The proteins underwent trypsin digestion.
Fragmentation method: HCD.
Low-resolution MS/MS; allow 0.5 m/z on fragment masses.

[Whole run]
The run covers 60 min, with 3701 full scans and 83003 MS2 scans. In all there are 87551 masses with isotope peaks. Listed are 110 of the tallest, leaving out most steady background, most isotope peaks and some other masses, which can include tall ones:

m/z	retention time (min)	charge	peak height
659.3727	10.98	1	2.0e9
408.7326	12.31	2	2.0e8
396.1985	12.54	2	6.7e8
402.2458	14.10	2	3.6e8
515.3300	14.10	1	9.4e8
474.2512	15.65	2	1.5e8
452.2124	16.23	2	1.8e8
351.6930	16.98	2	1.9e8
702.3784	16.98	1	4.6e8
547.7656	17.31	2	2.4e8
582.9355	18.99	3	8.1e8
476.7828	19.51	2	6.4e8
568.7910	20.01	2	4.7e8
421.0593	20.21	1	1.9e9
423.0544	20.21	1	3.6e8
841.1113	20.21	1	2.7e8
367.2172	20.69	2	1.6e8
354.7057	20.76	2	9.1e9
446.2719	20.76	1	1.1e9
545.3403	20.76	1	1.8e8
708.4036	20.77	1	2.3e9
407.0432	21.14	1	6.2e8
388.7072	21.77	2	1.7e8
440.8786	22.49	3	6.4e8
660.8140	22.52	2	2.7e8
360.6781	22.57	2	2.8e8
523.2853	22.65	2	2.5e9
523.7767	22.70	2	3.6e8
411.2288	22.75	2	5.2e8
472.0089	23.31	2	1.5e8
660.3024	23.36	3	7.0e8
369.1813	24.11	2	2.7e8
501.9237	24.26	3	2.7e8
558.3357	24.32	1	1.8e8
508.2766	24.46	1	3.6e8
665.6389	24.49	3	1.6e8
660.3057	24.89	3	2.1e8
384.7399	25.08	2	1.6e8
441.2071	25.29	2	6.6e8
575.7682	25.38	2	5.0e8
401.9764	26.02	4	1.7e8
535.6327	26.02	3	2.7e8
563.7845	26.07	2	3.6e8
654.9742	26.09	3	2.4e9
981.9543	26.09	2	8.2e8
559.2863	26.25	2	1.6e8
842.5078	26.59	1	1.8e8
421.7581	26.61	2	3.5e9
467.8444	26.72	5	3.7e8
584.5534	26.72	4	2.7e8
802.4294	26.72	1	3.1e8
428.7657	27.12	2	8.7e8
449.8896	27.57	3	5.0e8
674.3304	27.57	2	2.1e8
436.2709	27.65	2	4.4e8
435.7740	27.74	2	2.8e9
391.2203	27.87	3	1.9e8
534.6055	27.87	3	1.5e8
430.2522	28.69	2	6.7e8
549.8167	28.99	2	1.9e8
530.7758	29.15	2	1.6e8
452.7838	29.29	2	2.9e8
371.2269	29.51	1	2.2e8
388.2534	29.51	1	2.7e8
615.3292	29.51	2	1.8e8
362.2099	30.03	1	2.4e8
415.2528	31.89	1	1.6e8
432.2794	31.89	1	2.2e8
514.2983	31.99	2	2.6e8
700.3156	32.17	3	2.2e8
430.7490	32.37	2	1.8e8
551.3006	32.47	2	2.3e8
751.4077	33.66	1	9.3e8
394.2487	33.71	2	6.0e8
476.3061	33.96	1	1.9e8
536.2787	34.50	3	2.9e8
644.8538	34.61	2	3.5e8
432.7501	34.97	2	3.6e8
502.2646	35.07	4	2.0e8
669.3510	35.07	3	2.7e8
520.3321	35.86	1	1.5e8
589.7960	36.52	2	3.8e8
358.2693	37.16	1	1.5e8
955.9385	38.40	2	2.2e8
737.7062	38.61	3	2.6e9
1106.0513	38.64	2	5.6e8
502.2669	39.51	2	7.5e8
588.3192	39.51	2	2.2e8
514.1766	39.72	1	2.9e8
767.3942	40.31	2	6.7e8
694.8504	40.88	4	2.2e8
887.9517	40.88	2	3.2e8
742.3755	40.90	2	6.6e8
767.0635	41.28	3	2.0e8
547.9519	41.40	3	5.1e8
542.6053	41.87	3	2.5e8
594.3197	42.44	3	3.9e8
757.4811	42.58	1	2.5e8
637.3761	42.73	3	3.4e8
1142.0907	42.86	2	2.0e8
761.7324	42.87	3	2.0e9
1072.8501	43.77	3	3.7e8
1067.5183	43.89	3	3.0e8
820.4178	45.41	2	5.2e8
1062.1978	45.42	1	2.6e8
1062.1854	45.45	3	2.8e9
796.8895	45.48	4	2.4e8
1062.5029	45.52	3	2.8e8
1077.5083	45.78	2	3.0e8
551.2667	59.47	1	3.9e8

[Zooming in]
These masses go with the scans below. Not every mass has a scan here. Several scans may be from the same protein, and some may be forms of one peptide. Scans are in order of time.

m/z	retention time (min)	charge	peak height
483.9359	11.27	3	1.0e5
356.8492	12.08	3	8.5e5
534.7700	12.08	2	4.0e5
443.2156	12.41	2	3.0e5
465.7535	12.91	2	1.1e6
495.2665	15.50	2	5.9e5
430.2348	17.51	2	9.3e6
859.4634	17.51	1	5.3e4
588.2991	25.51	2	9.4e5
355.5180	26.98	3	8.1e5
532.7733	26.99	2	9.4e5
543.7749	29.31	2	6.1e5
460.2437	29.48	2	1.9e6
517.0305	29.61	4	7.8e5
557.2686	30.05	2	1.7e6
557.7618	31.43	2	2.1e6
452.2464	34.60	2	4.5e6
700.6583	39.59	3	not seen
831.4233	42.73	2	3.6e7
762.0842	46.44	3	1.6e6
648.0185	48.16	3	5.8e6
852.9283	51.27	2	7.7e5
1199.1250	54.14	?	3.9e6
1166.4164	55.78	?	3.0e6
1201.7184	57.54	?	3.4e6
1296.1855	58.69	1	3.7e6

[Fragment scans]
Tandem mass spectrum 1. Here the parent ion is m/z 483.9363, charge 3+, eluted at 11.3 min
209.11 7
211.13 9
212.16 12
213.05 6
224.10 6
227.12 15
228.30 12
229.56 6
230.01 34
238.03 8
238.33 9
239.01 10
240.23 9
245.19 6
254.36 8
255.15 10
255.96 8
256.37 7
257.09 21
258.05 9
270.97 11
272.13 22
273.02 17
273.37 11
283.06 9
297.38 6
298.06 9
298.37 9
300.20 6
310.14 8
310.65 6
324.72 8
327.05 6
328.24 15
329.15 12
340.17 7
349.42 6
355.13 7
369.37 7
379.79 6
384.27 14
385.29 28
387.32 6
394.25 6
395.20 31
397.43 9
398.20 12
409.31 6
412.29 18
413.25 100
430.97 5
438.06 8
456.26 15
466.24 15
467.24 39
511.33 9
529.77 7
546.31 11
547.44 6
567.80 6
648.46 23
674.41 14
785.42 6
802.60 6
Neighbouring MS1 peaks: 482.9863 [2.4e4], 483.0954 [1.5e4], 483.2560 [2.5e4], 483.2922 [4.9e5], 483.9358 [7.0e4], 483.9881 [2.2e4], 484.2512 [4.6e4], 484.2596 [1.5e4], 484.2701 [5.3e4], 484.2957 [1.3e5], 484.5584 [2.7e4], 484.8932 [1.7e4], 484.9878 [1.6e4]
Likeliest peptide: LRQLHQQHHPR
Confidence in the match: secure
Peak assignments:
255.15 y2-NH3
272.13 y2
324.72 b5(2+)
398.20 b3
409.31 y3
511.33 b4
546.31 y4
648.46 b5
674.41 y5
802.60 y6

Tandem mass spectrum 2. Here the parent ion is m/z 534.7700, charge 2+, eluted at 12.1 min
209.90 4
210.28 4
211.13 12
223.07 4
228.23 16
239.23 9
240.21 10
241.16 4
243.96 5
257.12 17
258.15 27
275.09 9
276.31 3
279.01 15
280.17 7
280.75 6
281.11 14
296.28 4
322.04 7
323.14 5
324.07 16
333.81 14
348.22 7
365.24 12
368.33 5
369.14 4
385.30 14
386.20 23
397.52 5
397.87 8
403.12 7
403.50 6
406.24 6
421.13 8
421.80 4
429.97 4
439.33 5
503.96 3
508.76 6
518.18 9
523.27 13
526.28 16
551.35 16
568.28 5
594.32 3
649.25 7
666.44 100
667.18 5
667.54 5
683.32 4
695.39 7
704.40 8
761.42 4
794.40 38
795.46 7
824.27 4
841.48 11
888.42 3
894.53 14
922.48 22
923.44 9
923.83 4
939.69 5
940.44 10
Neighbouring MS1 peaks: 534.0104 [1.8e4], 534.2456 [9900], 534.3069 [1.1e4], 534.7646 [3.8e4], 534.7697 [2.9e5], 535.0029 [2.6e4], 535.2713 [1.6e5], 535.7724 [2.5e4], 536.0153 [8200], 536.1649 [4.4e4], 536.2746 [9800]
Likeliest peptide: ARHWDQQK
Confidence in the match: secure
Peak assignments:
210.28 b2-H2O
211.13 b2-NH3
228.23 b2
257.12 y2-H2O
258.15 y2-NH3
275.09 y2
333.81 b5(2+)
348.22 b3-NH3
365.24 b3
385.30 y3-H2O
386.20 y3-NH3
397.87 b6(2+)
518.18 y4
551.35 b4
649.25 b5-NH3
666.44 b5
704.40 y5
794.40 b6
795.46 b6 13C
841.48 y6
922.48 b7
923.44 b7 13C

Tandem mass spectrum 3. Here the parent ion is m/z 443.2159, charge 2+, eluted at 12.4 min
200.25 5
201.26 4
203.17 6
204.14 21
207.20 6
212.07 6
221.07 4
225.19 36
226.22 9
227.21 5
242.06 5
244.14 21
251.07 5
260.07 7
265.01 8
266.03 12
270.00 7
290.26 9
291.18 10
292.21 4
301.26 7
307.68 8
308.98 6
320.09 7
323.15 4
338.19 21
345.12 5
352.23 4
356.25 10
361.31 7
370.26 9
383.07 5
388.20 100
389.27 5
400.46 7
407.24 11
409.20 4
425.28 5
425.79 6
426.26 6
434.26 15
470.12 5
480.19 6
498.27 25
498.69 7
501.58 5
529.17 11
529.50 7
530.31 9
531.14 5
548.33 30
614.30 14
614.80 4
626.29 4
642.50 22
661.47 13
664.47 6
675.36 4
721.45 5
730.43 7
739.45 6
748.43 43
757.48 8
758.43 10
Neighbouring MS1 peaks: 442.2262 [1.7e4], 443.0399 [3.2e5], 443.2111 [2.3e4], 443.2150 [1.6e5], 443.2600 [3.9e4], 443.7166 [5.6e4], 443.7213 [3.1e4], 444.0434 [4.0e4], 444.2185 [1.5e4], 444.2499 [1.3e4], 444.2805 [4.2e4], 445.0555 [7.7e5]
Likeliest peptide: HSIC(+57.02)PSGK
Confidence in the match: secure
Peak assignments:
204.14 y2
207.20 b2-H2O
225.19 b2
291.18 y3
338.19 b3
370.26 y4-H2O or b7(2+)
388.20 y4
389.27 y4 13C
434.26 p-H2O(2+)
480.19 b4-H2O
498.27 b4
548.33 y5
661.47 y6
721.45 b7-H2O
730.43 y7-H2O
739.45 b7
748.43 y7

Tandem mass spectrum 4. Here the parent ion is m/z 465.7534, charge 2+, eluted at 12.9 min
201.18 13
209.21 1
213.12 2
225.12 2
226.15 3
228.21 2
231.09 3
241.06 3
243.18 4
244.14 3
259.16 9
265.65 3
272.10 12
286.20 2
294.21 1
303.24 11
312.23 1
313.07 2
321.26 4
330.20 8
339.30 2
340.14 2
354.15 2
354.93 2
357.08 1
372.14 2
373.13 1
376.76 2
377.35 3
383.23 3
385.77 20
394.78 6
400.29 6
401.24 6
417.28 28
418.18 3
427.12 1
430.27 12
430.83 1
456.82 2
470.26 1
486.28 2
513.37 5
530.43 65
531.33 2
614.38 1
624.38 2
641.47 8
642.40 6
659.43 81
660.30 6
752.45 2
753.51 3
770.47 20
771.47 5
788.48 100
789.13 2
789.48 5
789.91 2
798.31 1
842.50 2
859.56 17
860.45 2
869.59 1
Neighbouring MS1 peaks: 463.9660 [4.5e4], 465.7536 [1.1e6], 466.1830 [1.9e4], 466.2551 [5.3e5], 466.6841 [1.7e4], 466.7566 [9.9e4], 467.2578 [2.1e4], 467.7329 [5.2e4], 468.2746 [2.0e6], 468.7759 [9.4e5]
Likeliest peptide: AAEELNKR
Confidence in the match: secure
Peak assignments:
272.10 b3
286.20 y2-NH3
303.24 y2
330.20 y5(2+)
383.23 b4-H2O
385.77 y6-H2O(2+)
394.78 y6(2+)
400.29 y3-NH3
401.24 b4
417.28 y3
418.18 y3 13C
430.27 y7(2+)
513.37 y4-NH3
530.43 y4
531.33 y4 13C
641.47 y5-H2O
659.43 y5
660.30 y5 13C
770.47 y6-H2O
788.48 y6
842.50 y7-NH3
859.56 y7
860.45 y7 13C

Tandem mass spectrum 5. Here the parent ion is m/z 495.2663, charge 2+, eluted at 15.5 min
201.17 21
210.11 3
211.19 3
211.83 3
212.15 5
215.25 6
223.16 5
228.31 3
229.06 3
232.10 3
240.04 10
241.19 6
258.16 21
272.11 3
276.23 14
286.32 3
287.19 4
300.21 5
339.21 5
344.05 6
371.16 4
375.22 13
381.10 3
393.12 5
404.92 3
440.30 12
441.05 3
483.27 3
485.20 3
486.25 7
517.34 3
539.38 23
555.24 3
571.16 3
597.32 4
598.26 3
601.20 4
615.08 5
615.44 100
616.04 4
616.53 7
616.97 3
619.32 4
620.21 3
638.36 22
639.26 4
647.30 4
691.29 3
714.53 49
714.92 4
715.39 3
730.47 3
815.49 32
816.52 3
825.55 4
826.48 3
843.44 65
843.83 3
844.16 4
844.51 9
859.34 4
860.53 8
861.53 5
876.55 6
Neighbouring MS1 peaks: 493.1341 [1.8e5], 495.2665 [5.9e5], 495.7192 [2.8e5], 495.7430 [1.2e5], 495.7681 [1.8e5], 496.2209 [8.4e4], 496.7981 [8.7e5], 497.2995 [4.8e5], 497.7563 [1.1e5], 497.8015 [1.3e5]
Likeliest peptide: ITREDVEK
Confidence in the match: probable
Peak assignments:
215.25 b2
258.16 y2-H2O
276.23 y2
375.22 y3
483.27 b4-NH3
597.32 b5-H2O
615.44 b5
619.32 y5
714.53 b6
825.55 b7-H2O
843.44 b7
876.55 y7

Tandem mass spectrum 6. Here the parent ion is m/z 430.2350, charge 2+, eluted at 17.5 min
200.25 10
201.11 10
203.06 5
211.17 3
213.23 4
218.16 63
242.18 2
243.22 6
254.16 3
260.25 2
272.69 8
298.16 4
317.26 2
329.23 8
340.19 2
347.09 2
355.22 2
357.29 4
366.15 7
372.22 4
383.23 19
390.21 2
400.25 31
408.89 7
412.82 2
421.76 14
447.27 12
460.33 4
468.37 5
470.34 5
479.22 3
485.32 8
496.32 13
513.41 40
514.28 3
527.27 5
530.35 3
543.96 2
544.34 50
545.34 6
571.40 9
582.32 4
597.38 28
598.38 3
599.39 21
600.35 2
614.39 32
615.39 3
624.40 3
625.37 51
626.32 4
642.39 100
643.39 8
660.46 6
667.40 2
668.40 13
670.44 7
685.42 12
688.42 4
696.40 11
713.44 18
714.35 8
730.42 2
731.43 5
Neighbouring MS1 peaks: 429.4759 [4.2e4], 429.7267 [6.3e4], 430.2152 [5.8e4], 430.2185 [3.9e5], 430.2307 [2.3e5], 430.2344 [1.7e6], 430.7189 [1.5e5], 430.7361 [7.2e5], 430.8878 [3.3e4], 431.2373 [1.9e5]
Likeliest peptide: (+43.01)-RAELEAK
Confidence in the match: probable
Peak assignments:
200.25 b1 or y2-H2O
218.16 y2
243.22 a2
254.16 b2-NH3
329.23 y3-H2O
372.22 a3
383.23 b3-NH3
400.25 b3
460.33 y4
485.32 a4
496.32 b4-NH3
513.41 b4
514.28 b4 13C
571.40 y5-H2O
624.40 b5-H2O
625.37 b5-NH3
626.32 b5-NH3 13C
642.39 b5
660.46 y6
685.42 a6
696.40 b6-NH3
713.44 b6
714.35 b6 13C

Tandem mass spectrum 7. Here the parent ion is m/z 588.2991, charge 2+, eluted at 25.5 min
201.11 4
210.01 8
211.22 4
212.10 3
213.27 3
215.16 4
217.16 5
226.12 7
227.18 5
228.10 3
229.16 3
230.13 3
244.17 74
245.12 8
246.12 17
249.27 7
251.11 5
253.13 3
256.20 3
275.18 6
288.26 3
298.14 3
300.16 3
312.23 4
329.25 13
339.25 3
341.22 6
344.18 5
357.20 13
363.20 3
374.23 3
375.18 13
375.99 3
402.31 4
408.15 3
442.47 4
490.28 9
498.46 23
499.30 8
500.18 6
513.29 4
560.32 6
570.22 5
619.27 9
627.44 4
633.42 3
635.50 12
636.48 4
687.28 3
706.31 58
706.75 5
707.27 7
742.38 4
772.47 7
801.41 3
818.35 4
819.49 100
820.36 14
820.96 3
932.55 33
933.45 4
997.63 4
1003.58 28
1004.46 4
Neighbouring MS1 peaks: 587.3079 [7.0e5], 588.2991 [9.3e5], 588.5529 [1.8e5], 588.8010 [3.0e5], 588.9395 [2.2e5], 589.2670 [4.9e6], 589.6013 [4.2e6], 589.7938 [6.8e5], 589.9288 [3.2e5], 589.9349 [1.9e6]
Likeliest peptide: unassigned

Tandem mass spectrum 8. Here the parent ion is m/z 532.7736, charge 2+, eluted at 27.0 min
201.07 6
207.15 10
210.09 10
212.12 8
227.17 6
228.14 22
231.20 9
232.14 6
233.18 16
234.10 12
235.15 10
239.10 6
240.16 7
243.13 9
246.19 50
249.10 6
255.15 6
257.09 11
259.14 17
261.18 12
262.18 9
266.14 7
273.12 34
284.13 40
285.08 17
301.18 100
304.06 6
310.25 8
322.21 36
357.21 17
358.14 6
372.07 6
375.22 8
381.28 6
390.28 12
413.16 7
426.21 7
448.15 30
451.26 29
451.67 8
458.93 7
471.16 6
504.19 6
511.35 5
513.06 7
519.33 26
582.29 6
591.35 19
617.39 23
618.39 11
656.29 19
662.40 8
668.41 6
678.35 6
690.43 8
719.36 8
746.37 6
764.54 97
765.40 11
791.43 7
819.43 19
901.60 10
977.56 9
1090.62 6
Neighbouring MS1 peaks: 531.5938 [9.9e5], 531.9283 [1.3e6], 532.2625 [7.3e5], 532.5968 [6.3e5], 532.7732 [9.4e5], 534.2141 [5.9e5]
Likeliest peptide: YHFIEEVK
Confidence in the match: secure
Peak assignments:
228.14 y2-H2O
246.19 y2
273.12 a2
301.18 b2
357.21 y3-H2O
375.22 y3
448.15 b3
451.26 y7(2+)
504.19 y4
617.39 y5
618.39 y5 13C
662.40 a5
690.43 b5
746.37 y6-H2O
764.54 y6
765.40 y6 13C
791.43 a6
819.43 b6
901.60 y7

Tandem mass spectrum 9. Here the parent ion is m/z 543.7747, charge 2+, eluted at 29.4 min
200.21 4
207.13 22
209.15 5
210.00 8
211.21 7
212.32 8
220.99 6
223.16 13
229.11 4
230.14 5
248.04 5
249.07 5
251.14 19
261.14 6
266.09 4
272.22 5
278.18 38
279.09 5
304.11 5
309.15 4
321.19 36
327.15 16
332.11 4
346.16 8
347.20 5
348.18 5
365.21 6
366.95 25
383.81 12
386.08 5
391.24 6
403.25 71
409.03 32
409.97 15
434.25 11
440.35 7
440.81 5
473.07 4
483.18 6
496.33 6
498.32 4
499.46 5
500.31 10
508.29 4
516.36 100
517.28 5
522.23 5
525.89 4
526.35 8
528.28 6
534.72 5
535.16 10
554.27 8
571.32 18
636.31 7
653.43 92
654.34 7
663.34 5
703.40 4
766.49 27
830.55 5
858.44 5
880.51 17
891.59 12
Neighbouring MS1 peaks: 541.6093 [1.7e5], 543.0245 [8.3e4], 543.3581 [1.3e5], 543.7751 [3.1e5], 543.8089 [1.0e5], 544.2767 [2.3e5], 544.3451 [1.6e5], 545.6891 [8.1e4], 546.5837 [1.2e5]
Likeliest peptide: (+43.01)-YNLHLGGNR
Confidence in the match: probable
Peak assignments:
207.13 b1
272.22 y2-NH3
304.11 b2-NH3
321.19 b2
327.15 y6(2+)
346.16 y3
383.81 y7(2+)
403.25 y4
434.25 b3
440.81 y8(2+)
498.32 y5-H2O
516.36 y5
517.28 y5 13C
535.16 p-H2O(2+)
554.27 b4-NH3
571.32 b4
653.43 y6
654.34 y6 13C
766.49 y7
880.51 y8

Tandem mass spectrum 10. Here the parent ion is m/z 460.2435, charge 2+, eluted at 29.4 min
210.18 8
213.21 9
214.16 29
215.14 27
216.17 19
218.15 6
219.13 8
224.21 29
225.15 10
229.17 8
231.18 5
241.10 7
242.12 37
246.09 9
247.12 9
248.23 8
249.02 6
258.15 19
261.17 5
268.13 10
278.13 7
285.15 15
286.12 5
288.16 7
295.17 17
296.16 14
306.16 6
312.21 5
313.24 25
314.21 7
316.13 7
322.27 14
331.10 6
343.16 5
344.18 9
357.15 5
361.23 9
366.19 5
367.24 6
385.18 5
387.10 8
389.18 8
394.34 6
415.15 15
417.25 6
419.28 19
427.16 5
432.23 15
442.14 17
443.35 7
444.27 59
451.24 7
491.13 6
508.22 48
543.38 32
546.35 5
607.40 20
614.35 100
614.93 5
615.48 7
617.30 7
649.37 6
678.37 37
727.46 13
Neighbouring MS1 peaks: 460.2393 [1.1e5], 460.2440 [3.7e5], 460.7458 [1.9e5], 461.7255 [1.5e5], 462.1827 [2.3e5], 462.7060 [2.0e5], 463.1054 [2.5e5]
Likeliest peptide: QLAVW(+15.99)MR
Confidence in the match: uncertain
Competing matches: QLAVWM(+15.99)R, outside chance
Positional isomers that this scan does not fully resolve.
Peak assignments, taking the likeliest candidate:
214.16 a2
224.21 b2-H2O
242.12 b2
285.15 a3
288.16 y2-H2O
295.17 b3-H2O
306.16 y2
313.24 b3
394.34 b4-H2O
508.22 y3
607.40 y4
614.35 b5
678.37 y5
727.46 b6-H2O

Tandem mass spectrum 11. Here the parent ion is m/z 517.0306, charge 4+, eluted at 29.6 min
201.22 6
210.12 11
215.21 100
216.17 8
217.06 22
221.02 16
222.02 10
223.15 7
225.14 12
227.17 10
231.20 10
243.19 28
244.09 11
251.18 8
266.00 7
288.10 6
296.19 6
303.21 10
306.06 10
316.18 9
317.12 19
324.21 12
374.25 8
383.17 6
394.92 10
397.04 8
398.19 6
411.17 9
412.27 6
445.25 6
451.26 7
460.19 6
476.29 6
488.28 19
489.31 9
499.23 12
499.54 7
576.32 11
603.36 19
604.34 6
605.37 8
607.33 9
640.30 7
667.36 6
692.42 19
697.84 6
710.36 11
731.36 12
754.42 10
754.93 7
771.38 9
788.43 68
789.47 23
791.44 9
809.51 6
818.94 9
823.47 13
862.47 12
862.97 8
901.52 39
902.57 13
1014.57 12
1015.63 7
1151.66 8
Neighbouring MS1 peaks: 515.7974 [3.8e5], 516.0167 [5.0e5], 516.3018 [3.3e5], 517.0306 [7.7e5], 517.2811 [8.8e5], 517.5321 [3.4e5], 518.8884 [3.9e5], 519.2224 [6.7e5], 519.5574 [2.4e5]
Likeliest peptide: EIVSELN(+0.98)KHIIGQDNAKR
Confidence in the match: secure
Peak assignments:
215.21 a2
225.14 b2-H2O
243.19 b2
303.21 y2
324.21 b3-H2O
374.25 y3
394.92 y7(2+)
411.17 b4-H2O
451.26 y8(2+)
488.28 y4
576.32 y10(2+)
603.36 y5
604.34 y5 13C
697.84 y12(2+)
731.36 y6
754.42 y13(2+)
771.38 y7-NH3
788.43 y7
818.94 y14(2+)
862.47 y15(2+)
901.52 y8
902.57 y8 13C
1014.57 y9
1015.63 y9 13C
1151.66 y10

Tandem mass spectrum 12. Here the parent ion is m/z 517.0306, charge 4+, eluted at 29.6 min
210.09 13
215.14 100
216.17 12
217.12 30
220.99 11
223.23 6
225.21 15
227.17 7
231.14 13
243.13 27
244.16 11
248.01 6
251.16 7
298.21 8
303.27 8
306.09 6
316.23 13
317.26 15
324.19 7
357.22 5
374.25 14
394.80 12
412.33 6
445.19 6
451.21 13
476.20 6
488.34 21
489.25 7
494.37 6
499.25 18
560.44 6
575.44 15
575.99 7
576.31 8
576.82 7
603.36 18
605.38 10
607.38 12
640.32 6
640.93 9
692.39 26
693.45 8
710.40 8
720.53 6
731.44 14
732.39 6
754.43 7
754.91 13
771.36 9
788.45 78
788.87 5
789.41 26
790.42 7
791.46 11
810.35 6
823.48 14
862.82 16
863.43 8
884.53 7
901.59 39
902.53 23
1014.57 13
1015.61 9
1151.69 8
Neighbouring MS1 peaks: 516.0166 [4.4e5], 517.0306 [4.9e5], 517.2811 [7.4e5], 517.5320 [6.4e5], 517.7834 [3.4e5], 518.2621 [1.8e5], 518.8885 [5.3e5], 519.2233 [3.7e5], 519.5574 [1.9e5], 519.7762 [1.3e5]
The same precursor as scan 11 and at about the same time. The peaks in common include scan 11's y7(2+), y8, y8(2+), y9, y10, y10(2+), y13(2+) and y15(2+).
Likeliest peptide: EIVSELN(+0.98)KHIIGQDNAKR
Confidence in the match: probable
Peak assignments:
215.14 a2
225.21 b2-H2O
243.13 b2
303.27 y2
324.19 b3-H2O
357.22 y3-NH3
374.25 y3
394.80 y7(2+)
451.21 y8(2+)
488.34 y4
489.25 y4 13C
575.44 y15(3+)
576.82 y10(2+)
603.36 y5
731.44 y6
732.39 y6 13C
754.91 y13(2+)
771.36 y7-NH3
788.45 y7
862.82 y15(2+)
884.53 y8-NH3
901.59 y8
902.53 y8 13C
1014.57 y9
1015.61 y9 13C
1151.69 y10

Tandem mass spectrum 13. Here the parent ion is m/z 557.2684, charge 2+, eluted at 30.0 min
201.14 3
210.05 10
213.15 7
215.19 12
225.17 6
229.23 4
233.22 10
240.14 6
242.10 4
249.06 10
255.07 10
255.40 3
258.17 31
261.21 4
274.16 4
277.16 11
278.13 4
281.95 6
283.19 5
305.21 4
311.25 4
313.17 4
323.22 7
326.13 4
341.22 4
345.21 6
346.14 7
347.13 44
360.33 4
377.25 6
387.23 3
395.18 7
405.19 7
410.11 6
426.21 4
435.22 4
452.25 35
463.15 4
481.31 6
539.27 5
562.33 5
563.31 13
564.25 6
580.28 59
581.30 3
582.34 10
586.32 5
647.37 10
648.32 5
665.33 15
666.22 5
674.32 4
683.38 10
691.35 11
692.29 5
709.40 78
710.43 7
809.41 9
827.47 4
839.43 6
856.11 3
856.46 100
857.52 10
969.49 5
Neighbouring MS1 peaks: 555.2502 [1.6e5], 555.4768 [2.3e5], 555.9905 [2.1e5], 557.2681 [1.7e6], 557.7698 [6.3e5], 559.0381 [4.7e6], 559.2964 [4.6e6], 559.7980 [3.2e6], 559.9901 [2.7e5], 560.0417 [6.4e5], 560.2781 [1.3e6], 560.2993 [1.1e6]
Likeliest peptide: SGLFEQGGYR
Confidence in the match: secure
Peak assignments:
240.14 b3-H2O
258.17 b3
387.23 b4-H2O
395.18 y3
405.19 b4
435.22 y4-NH3
452.25 y4
562.33 y5-H2O
563.31 y5-NH3
564.25 y5-NH3 13C
580.28 y5
581.30 y5 13C
691.35 y6-H2O or a7
709.40 y6
710.43 y6 13C
839.43 y7-NH3
856.46 y7
857.52 y7 13C
969.49 y8

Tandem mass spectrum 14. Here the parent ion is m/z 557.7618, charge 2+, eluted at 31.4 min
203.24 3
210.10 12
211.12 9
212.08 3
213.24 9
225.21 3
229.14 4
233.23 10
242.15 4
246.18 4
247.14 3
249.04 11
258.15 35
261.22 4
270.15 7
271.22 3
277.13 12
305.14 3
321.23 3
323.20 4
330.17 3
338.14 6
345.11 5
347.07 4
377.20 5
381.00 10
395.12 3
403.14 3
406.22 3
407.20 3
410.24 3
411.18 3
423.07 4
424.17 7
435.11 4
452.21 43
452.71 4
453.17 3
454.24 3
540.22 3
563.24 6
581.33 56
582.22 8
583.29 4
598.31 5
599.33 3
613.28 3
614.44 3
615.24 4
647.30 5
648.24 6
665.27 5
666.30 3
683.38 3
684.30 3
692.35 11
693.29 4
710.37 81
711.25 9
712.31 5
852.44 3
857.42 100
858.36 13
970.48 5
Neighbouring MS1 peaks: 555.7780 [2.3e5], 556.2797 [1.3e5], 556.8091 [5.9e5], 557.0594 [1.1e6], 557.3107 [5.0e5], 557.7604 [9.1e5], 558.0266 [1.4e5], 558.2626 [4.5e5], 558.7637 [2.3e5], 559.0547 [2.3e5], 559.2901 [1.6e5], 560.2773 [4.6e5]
Against scan 13, the neutral mass is about 0.99 Da heavier. The peaks in common include scan 13's b3, y3 and y4.
Likeliest peptide: SGLFEQ(+0.98)GGYR
Confidence in the match: secure
Peak assignments:
258.15 b3
321.23 y2-NH3
338.14 y2
395.12 y3
452.21 y4
563.24 y5-H2O
581.33 y5
582.22 y5 13C
692.35 y6-H2O or a7
710.37 y6
711.25 y6 13C
857.42 y7
858.36 y7 13C
970.48 y8

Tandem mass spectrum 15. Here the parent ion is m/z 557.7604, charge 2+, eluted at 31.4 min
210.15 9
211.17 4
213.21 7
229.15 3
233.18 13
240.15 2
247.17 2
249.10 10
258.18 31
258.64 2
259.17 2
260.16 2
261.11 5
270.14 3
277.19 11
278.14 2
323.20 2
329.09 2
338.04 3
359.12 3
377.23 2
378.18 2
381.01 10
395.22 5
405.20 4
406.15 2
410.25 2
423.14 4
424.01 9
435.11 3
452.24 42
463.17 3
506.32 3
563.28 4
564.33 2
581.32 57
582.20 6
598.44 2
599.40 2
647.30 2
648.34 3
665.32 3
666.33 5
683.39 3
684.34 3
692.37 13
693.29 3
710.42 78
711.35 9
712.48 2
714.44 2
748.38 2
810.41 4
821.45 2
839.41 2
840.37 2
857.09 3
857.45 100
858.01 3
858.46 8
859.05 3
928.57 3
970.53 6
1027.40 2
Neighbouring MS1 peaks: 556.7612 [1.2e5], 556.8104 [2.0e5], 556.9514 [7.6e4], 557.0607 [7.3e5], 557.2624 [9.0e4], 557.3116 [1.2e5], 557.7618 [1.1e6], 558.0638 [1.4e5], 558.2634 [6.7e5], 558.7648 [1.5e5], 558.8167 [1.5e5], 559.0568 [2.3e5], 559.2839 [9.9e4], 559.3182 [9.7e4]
Same precursor as scan 14 and at about the same time. The peaks in common include that scan's b3, y3, y4, y5, y6, y7 and y8.
Likeliest peptide: SGLFEQ(+0.98)GGYR
Confidence in the match: secure
Peak assignments:
240.15 b3-H2O
258.18 b3
395.22 y3
405.20 b4
452.24 y4
506.32 a5
563.28 y5-H2O
581.32 y5
582.20 y5 13C
692.37 y6-H2O or a7
710.42 y6
711.35 y6 13C
839.41 y7-H2O
840.37 y7-NH3
857.45 y7
970.53 y8

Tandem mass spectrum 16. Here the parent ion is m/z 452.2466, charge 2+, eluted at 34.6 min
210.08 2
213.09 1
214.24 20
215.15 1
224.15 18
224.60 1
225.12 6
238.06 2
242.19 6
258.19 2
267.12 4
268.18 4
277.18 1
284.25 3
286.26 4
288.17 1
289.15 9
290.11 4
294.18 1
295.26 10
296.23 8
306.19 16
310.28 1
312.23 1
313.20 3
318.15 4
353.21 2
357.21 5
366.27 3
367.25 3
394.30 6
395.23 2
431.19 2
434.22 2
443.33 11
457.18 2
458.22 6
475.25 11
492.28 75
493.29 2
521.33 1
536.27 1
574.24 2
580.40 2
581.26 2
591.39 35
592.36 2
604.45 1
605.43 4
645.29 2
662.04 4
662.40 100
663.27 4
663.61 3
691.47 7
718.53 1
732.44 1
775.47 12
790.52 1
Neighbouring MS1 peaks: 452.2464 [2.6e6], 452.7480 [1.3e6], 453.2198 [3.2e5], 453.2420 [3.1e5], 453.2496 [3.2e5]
Likeliest peptide: QLAVWMR
Confidence in the match: secure
Peak assignments:
214.24 a2
224.15 b2-H2O
242.19 b2
289.15 y2-NH3
295.26 b3-H2O
306.19 y2
313.20 b3
394.30 b4-H2O
443.33 p-H2O(2+)
475.25 y3-NH3
492.28 y3
493.29 y3 13C
591.39 y4
592.36 y4 13C
645.29 y5-NH3
662.40 y5
663.27 y5 13C
775.47 y6

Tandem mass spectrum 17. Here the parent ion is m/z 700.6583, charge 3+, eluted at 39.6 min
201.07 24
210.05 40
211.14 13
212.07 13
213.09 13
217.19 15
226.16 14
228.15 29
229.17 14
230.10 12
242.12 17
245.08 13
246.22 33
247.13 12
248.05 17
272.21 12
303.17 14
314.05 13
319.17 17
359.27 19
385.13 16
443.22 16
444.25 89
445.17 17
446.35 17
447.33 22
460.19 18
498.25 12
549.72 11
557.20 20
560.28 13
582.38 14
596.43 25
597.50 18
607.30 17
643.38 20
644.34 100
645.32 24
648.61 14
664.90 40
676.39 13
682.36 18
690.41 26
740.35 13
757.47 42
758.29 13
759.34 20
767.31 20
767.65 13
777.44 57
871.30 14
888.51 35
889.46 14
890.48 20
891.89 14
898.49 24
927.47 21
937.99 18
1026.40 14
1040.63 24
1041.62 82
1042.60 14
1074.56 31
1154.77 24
Likeliest peptide: IHGLADC(+57.02)MQGEMISLPGN(+0.98)R
Confidence in the match: probable
Peak assignments:
272.21 y2-H2O
444.25 y4
445.17 y4 13C
557.20 y5
607.30 b6
644.34 y6
645.32 y6 13C
757.47 y7
758.29 y7 13C
767.31 b7
888.51 y8
889.46 y8 13C
898.49 b8
1026.40 b9
1074.56 y10

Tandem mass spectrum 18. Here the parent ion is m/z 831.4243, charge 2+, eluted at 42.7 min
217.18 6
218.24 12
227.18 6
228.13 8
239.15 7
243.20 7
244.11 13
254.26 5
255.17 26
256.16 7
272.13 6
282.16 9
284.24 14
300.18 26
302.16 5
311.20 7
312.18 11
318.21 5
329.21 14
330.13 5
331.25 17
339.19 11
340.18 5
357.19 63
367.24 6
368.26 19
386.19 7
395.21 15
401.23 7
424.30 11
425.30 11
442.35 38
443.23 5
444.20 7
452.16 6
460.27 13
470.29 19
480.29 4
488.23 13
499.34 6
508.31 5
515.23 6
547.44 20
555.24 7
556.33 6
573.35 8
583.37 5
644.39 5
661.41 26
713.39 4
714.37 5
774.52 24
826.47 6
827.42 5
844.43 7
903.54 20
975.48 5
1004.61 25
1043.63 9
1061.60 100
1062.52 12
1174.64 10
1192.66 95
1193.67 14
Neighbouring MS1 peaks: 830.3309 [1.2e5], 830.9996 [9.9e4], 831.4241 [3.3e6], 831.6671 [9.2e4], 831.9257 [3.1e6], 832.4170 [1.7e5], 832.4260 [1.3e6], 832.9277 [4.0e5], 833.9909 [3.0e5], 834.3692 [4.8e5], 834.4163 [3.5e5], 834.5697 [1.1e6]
Likeliest peptide: GELGIMGTELNSELAK
Confidence in the match: secure
Peak assignments:
218.24 y2
272.13 a3
282.16 b3-H2O
300.18 b3
329.21 a4
331.25 y3
339.19 b4-H2O
357.19 b4
442.35 a5 or y4-H2O
460.27 y4
470.29 b5
547.44 y5
573.35 a6
583.37 b6-H2O
661.41 y6
774.52 y7
903.54 y8
1004.61 y9
1043.63 y10-H2O
1061.60 y10
1062.52 y10 13C
1174.64 y11-H2O or a12
1192.66 y11
1193.67 y11 13C

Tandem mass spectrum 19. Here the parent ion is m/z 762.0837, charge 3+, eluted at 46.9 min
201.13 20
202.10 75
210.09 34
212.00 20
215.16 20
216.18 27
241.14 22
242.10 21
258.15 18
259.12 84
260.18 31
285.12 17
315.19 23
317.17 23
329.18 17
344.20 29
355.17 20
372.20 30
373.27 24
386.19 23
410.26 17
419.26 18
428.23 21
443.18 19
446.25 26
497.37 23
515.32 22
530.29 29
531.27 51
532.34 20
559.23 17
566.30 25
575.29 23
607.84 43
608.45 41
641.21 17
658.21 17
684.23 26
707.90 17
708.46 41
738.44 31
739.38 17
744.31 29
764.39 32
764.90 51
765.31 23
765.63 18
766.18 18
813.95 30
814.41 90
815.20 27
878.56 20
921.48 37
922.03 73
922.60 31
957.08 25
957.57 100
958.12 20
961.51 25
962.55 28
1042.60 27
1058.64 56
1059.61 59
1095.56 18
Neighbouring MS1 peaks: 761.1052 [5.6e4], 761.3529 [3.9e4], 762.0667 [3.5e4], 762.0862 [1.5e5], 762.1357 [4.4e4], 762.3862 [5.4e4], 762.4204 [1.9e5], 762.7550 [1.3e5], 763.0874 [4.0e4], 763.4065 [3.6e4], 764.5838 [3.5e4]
Likeliest peptide: NSGLASQVISIPPFQVDLSRR
Confidence in the match: secure
Peak assignments:
202.10 b2
241.14 b3-H2O
259.12 b3
344.20 a4
355.17 b4-NH3
372.20 b4
443.18 b5
530.29 b6
531.27 y4
532.34 y4 13C
575.29 b12-H2O(2+)
607.84 y10(2+)
658.21 b7
707.90 y12(2+)
764.90 y13(2+)
814.41 y14(2+)
921.48 y16(2+)
957.08 y17(2+)

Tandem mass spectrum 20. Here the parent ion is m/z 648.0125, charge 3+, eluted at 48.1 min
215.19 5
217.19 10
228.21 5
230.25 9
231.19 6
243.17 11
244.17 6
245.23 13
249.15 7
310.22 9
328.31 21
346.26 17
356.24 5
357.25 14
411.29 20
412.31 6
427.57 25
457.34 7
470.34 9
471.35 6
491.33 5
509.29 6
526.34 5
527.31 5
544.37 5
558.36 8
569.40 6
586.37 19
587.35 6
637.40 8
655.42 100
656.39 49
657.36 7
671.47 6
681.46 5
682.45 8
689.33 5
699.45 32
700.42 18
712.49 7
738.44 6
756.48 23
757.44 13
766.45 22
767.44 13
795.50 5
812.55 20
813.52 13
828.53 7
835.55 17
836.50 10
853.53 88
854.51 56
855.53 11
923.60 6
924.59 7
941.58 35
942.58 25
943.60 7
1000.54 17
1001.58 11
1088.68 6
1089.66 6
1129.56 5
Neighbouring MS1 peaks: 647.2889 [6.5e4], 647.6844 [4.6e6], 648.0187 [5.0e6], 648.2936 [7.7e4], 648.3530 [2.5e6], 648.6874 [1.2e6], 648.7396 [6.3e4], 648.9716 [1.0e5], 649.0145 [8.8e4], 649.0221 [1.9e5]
Likeliest peptide: TKLNELLEFPTPFTYK via the M+1 peak
Confidence in the match: uncertain
Competing matches: TKLN(+0.98)ELLEFPTPFTYK, outside chance
The extra dalton could be deamidation or an isotope peak.
Peak assignments, taking the likeliest candidate:
230.25 b2
310.22 y2
328.31 y5(2+)
411.29 y3
412.31 y3 13C
427.57 y7(2+)
457.34 b4
558.36 y4
569.40 b5-NH3
586.37 b5
587.35 b5 13C
637.40 y5-H2O
655.42 y5
656.39 y5 13C
671.47 a6
681.46 b6-H2O
682.45 b6-NH3
699.45 b6
700.42 b6 13C
738.44 y6-H2O
756.48 y6
757.44 y6 13C
795.50 b7-NH3
812.55 b7
813.52 b7 13C
835.55 y7-H2O
853.53 y7
854.51 y7 13C
923.60 b8-H2O
924.59 b8-NH3
941.58 b8
942.58 b8 13C
1000.54 y8
1001.58 y8 13C
1088.68 b9
1129.56 y9

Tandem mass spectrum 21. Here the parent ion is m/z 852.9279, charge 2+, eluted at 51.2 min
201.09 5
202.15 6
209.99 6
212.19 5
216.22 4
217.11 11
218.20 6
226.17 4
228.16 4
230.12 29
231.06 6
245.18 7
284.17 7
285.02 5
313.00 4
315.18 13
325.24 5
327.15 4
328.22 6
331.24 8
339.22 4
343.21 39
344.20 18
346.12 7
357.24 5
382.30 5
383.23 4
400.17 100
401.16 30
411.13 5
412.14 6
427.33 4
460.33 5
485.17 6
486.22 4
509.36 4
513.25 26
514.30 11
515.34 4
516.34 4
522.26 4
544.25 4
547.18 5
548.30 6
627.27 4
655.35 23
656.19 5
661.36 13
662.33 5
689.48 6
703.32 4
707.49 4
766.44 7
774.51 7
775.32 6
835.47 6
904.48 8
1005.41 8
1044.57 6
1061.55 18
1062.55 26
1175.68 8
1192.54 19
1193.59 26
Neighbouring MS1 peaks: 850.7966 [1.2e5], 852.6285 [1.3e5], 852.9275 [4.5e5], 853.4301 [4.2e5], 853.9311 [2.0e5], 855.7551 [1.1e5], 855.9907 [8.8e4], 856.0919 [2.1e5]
Relative to scan 18, this peptide measures about 43.01 Da heavier. Recurring here: that scan's y2, y3, y4, y5, y6, y7, y10 and y11. Shifted by that mass: that scan's b3 to 343.21, b4 to 400.17, b5 to 513.25.
Likeliest peptide: (+43.01)-GELGIMGTELNSELAK
Confidence in the match: probable
Peak assignments:
201.09 y2-NH3
202.15 a2
212.19 b2-H2O
218.20 y2
230.12 b2
315.18 a3
325.24 b3-H2O
331.24 y3
343.21 b3
382.30 b4-H2O
400.17 b4
401.16 b4 13C
460.33 y4
513.25 b5
514.30 b5 13C
547.18 y5
661.36 y6
662.33 y6 13C
774.51 y7
1061.55 y10
1192.54 y11

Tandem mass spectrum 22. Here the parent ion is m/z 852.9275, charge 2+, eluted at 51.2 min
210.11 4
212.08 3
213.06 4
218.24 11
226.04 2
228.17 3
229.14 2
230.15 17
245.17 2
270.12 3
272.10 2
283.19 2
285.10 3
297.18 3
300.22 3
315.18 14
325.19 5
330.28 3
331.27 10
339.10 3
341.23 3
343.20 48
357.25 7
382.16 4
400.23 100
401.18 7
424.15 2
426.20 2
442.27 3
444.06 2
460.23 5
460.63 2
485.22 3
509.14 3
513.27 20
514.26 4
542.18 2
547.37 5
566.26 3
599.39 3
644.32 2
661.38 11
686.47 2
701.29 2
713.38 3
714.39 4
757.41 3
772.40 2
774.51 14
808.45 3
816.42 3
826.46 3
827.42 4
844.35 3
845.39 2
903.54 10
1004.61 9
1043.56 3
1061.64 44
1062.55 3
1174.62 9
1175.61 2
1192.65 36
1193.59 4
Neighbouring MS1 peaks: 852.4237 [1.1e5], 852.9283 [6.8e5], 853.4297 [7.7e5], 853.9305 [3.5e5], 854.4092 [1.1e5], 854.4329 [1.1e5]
Same precursor as scan 21 and at about the same time. Recurring here: scan 21's y2, y3, y4, y5, y6, y7, y10 and y11.
Likeliest peptide: (+43.01)-GELGIMGTELNSELAK
Confidence in the match: probable
Peak assignments:
212.08 b2-H2O
218.24 y2
230.15 b2
315.18 a3
325.19 b3-H2O
331.27 y3
343.20 b3
382.16 b4-H2O
400.23 b4
401.18 b4 13C
442.27 y4-H2O
460.23 y4
513.27 b5
514.26 b5 13C
547.37 y5
644.32 b6
661.38 y6
701.29 b7
757.41 y7-NH3
774.51 y7
903.54 y8
1004.61 y9
1043.56 y10-H2O
1061.64 y10
1062.55 y10 13C
1174.62 y11-H2O
1192.65 y11
1193.59 y11 13C

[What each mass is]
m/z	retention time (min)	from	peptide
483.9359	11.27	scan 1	LRQLHQQHHPR
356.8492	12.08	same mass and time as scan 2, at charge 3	ARHWDQQK
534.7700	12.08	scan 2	ARHWDQQK
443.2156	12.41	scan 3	HSIC(+57.02)PSGK
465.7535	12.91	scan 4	AAEELNKR
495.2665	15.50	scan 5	ITREDVEK
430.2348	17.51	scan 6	(+43.01)-RAELEAK
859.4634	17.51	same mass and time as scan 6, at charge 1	(+43.01)-RAELEAK
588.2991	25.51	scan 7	unassigned
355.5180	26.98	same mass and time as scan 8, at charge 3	YHFIEEVK
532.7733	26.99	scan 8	YHFIEEVK
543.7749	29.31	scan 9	(+43.01)-YNLHLGGNR
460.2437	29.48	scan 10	QLAVW(+15.99)MR (site uncertain)
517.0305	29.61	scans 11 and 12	EIVSELN(+0.98)KHIIGQDNAKR
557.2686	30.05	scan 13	SGLFEQGGYR
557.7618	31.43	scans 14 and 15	SGLFEQ(+0.98)GGYR
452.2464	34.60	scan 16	QLAVWMR
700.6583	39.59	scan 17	IHGLADC(+57.02)MQGEMISLPGN(+0.98)R
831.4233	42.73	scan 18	GELGIMGTELNSELAK
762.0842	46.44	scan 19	NSGLASQVISIPPFQVDLSRR
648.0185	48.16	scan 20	TKLNELLEFPTPFTYK via the M+1 peak (only a guess)
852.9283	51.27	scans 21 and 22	(+43.01)-GELGIMGTELNSELAK
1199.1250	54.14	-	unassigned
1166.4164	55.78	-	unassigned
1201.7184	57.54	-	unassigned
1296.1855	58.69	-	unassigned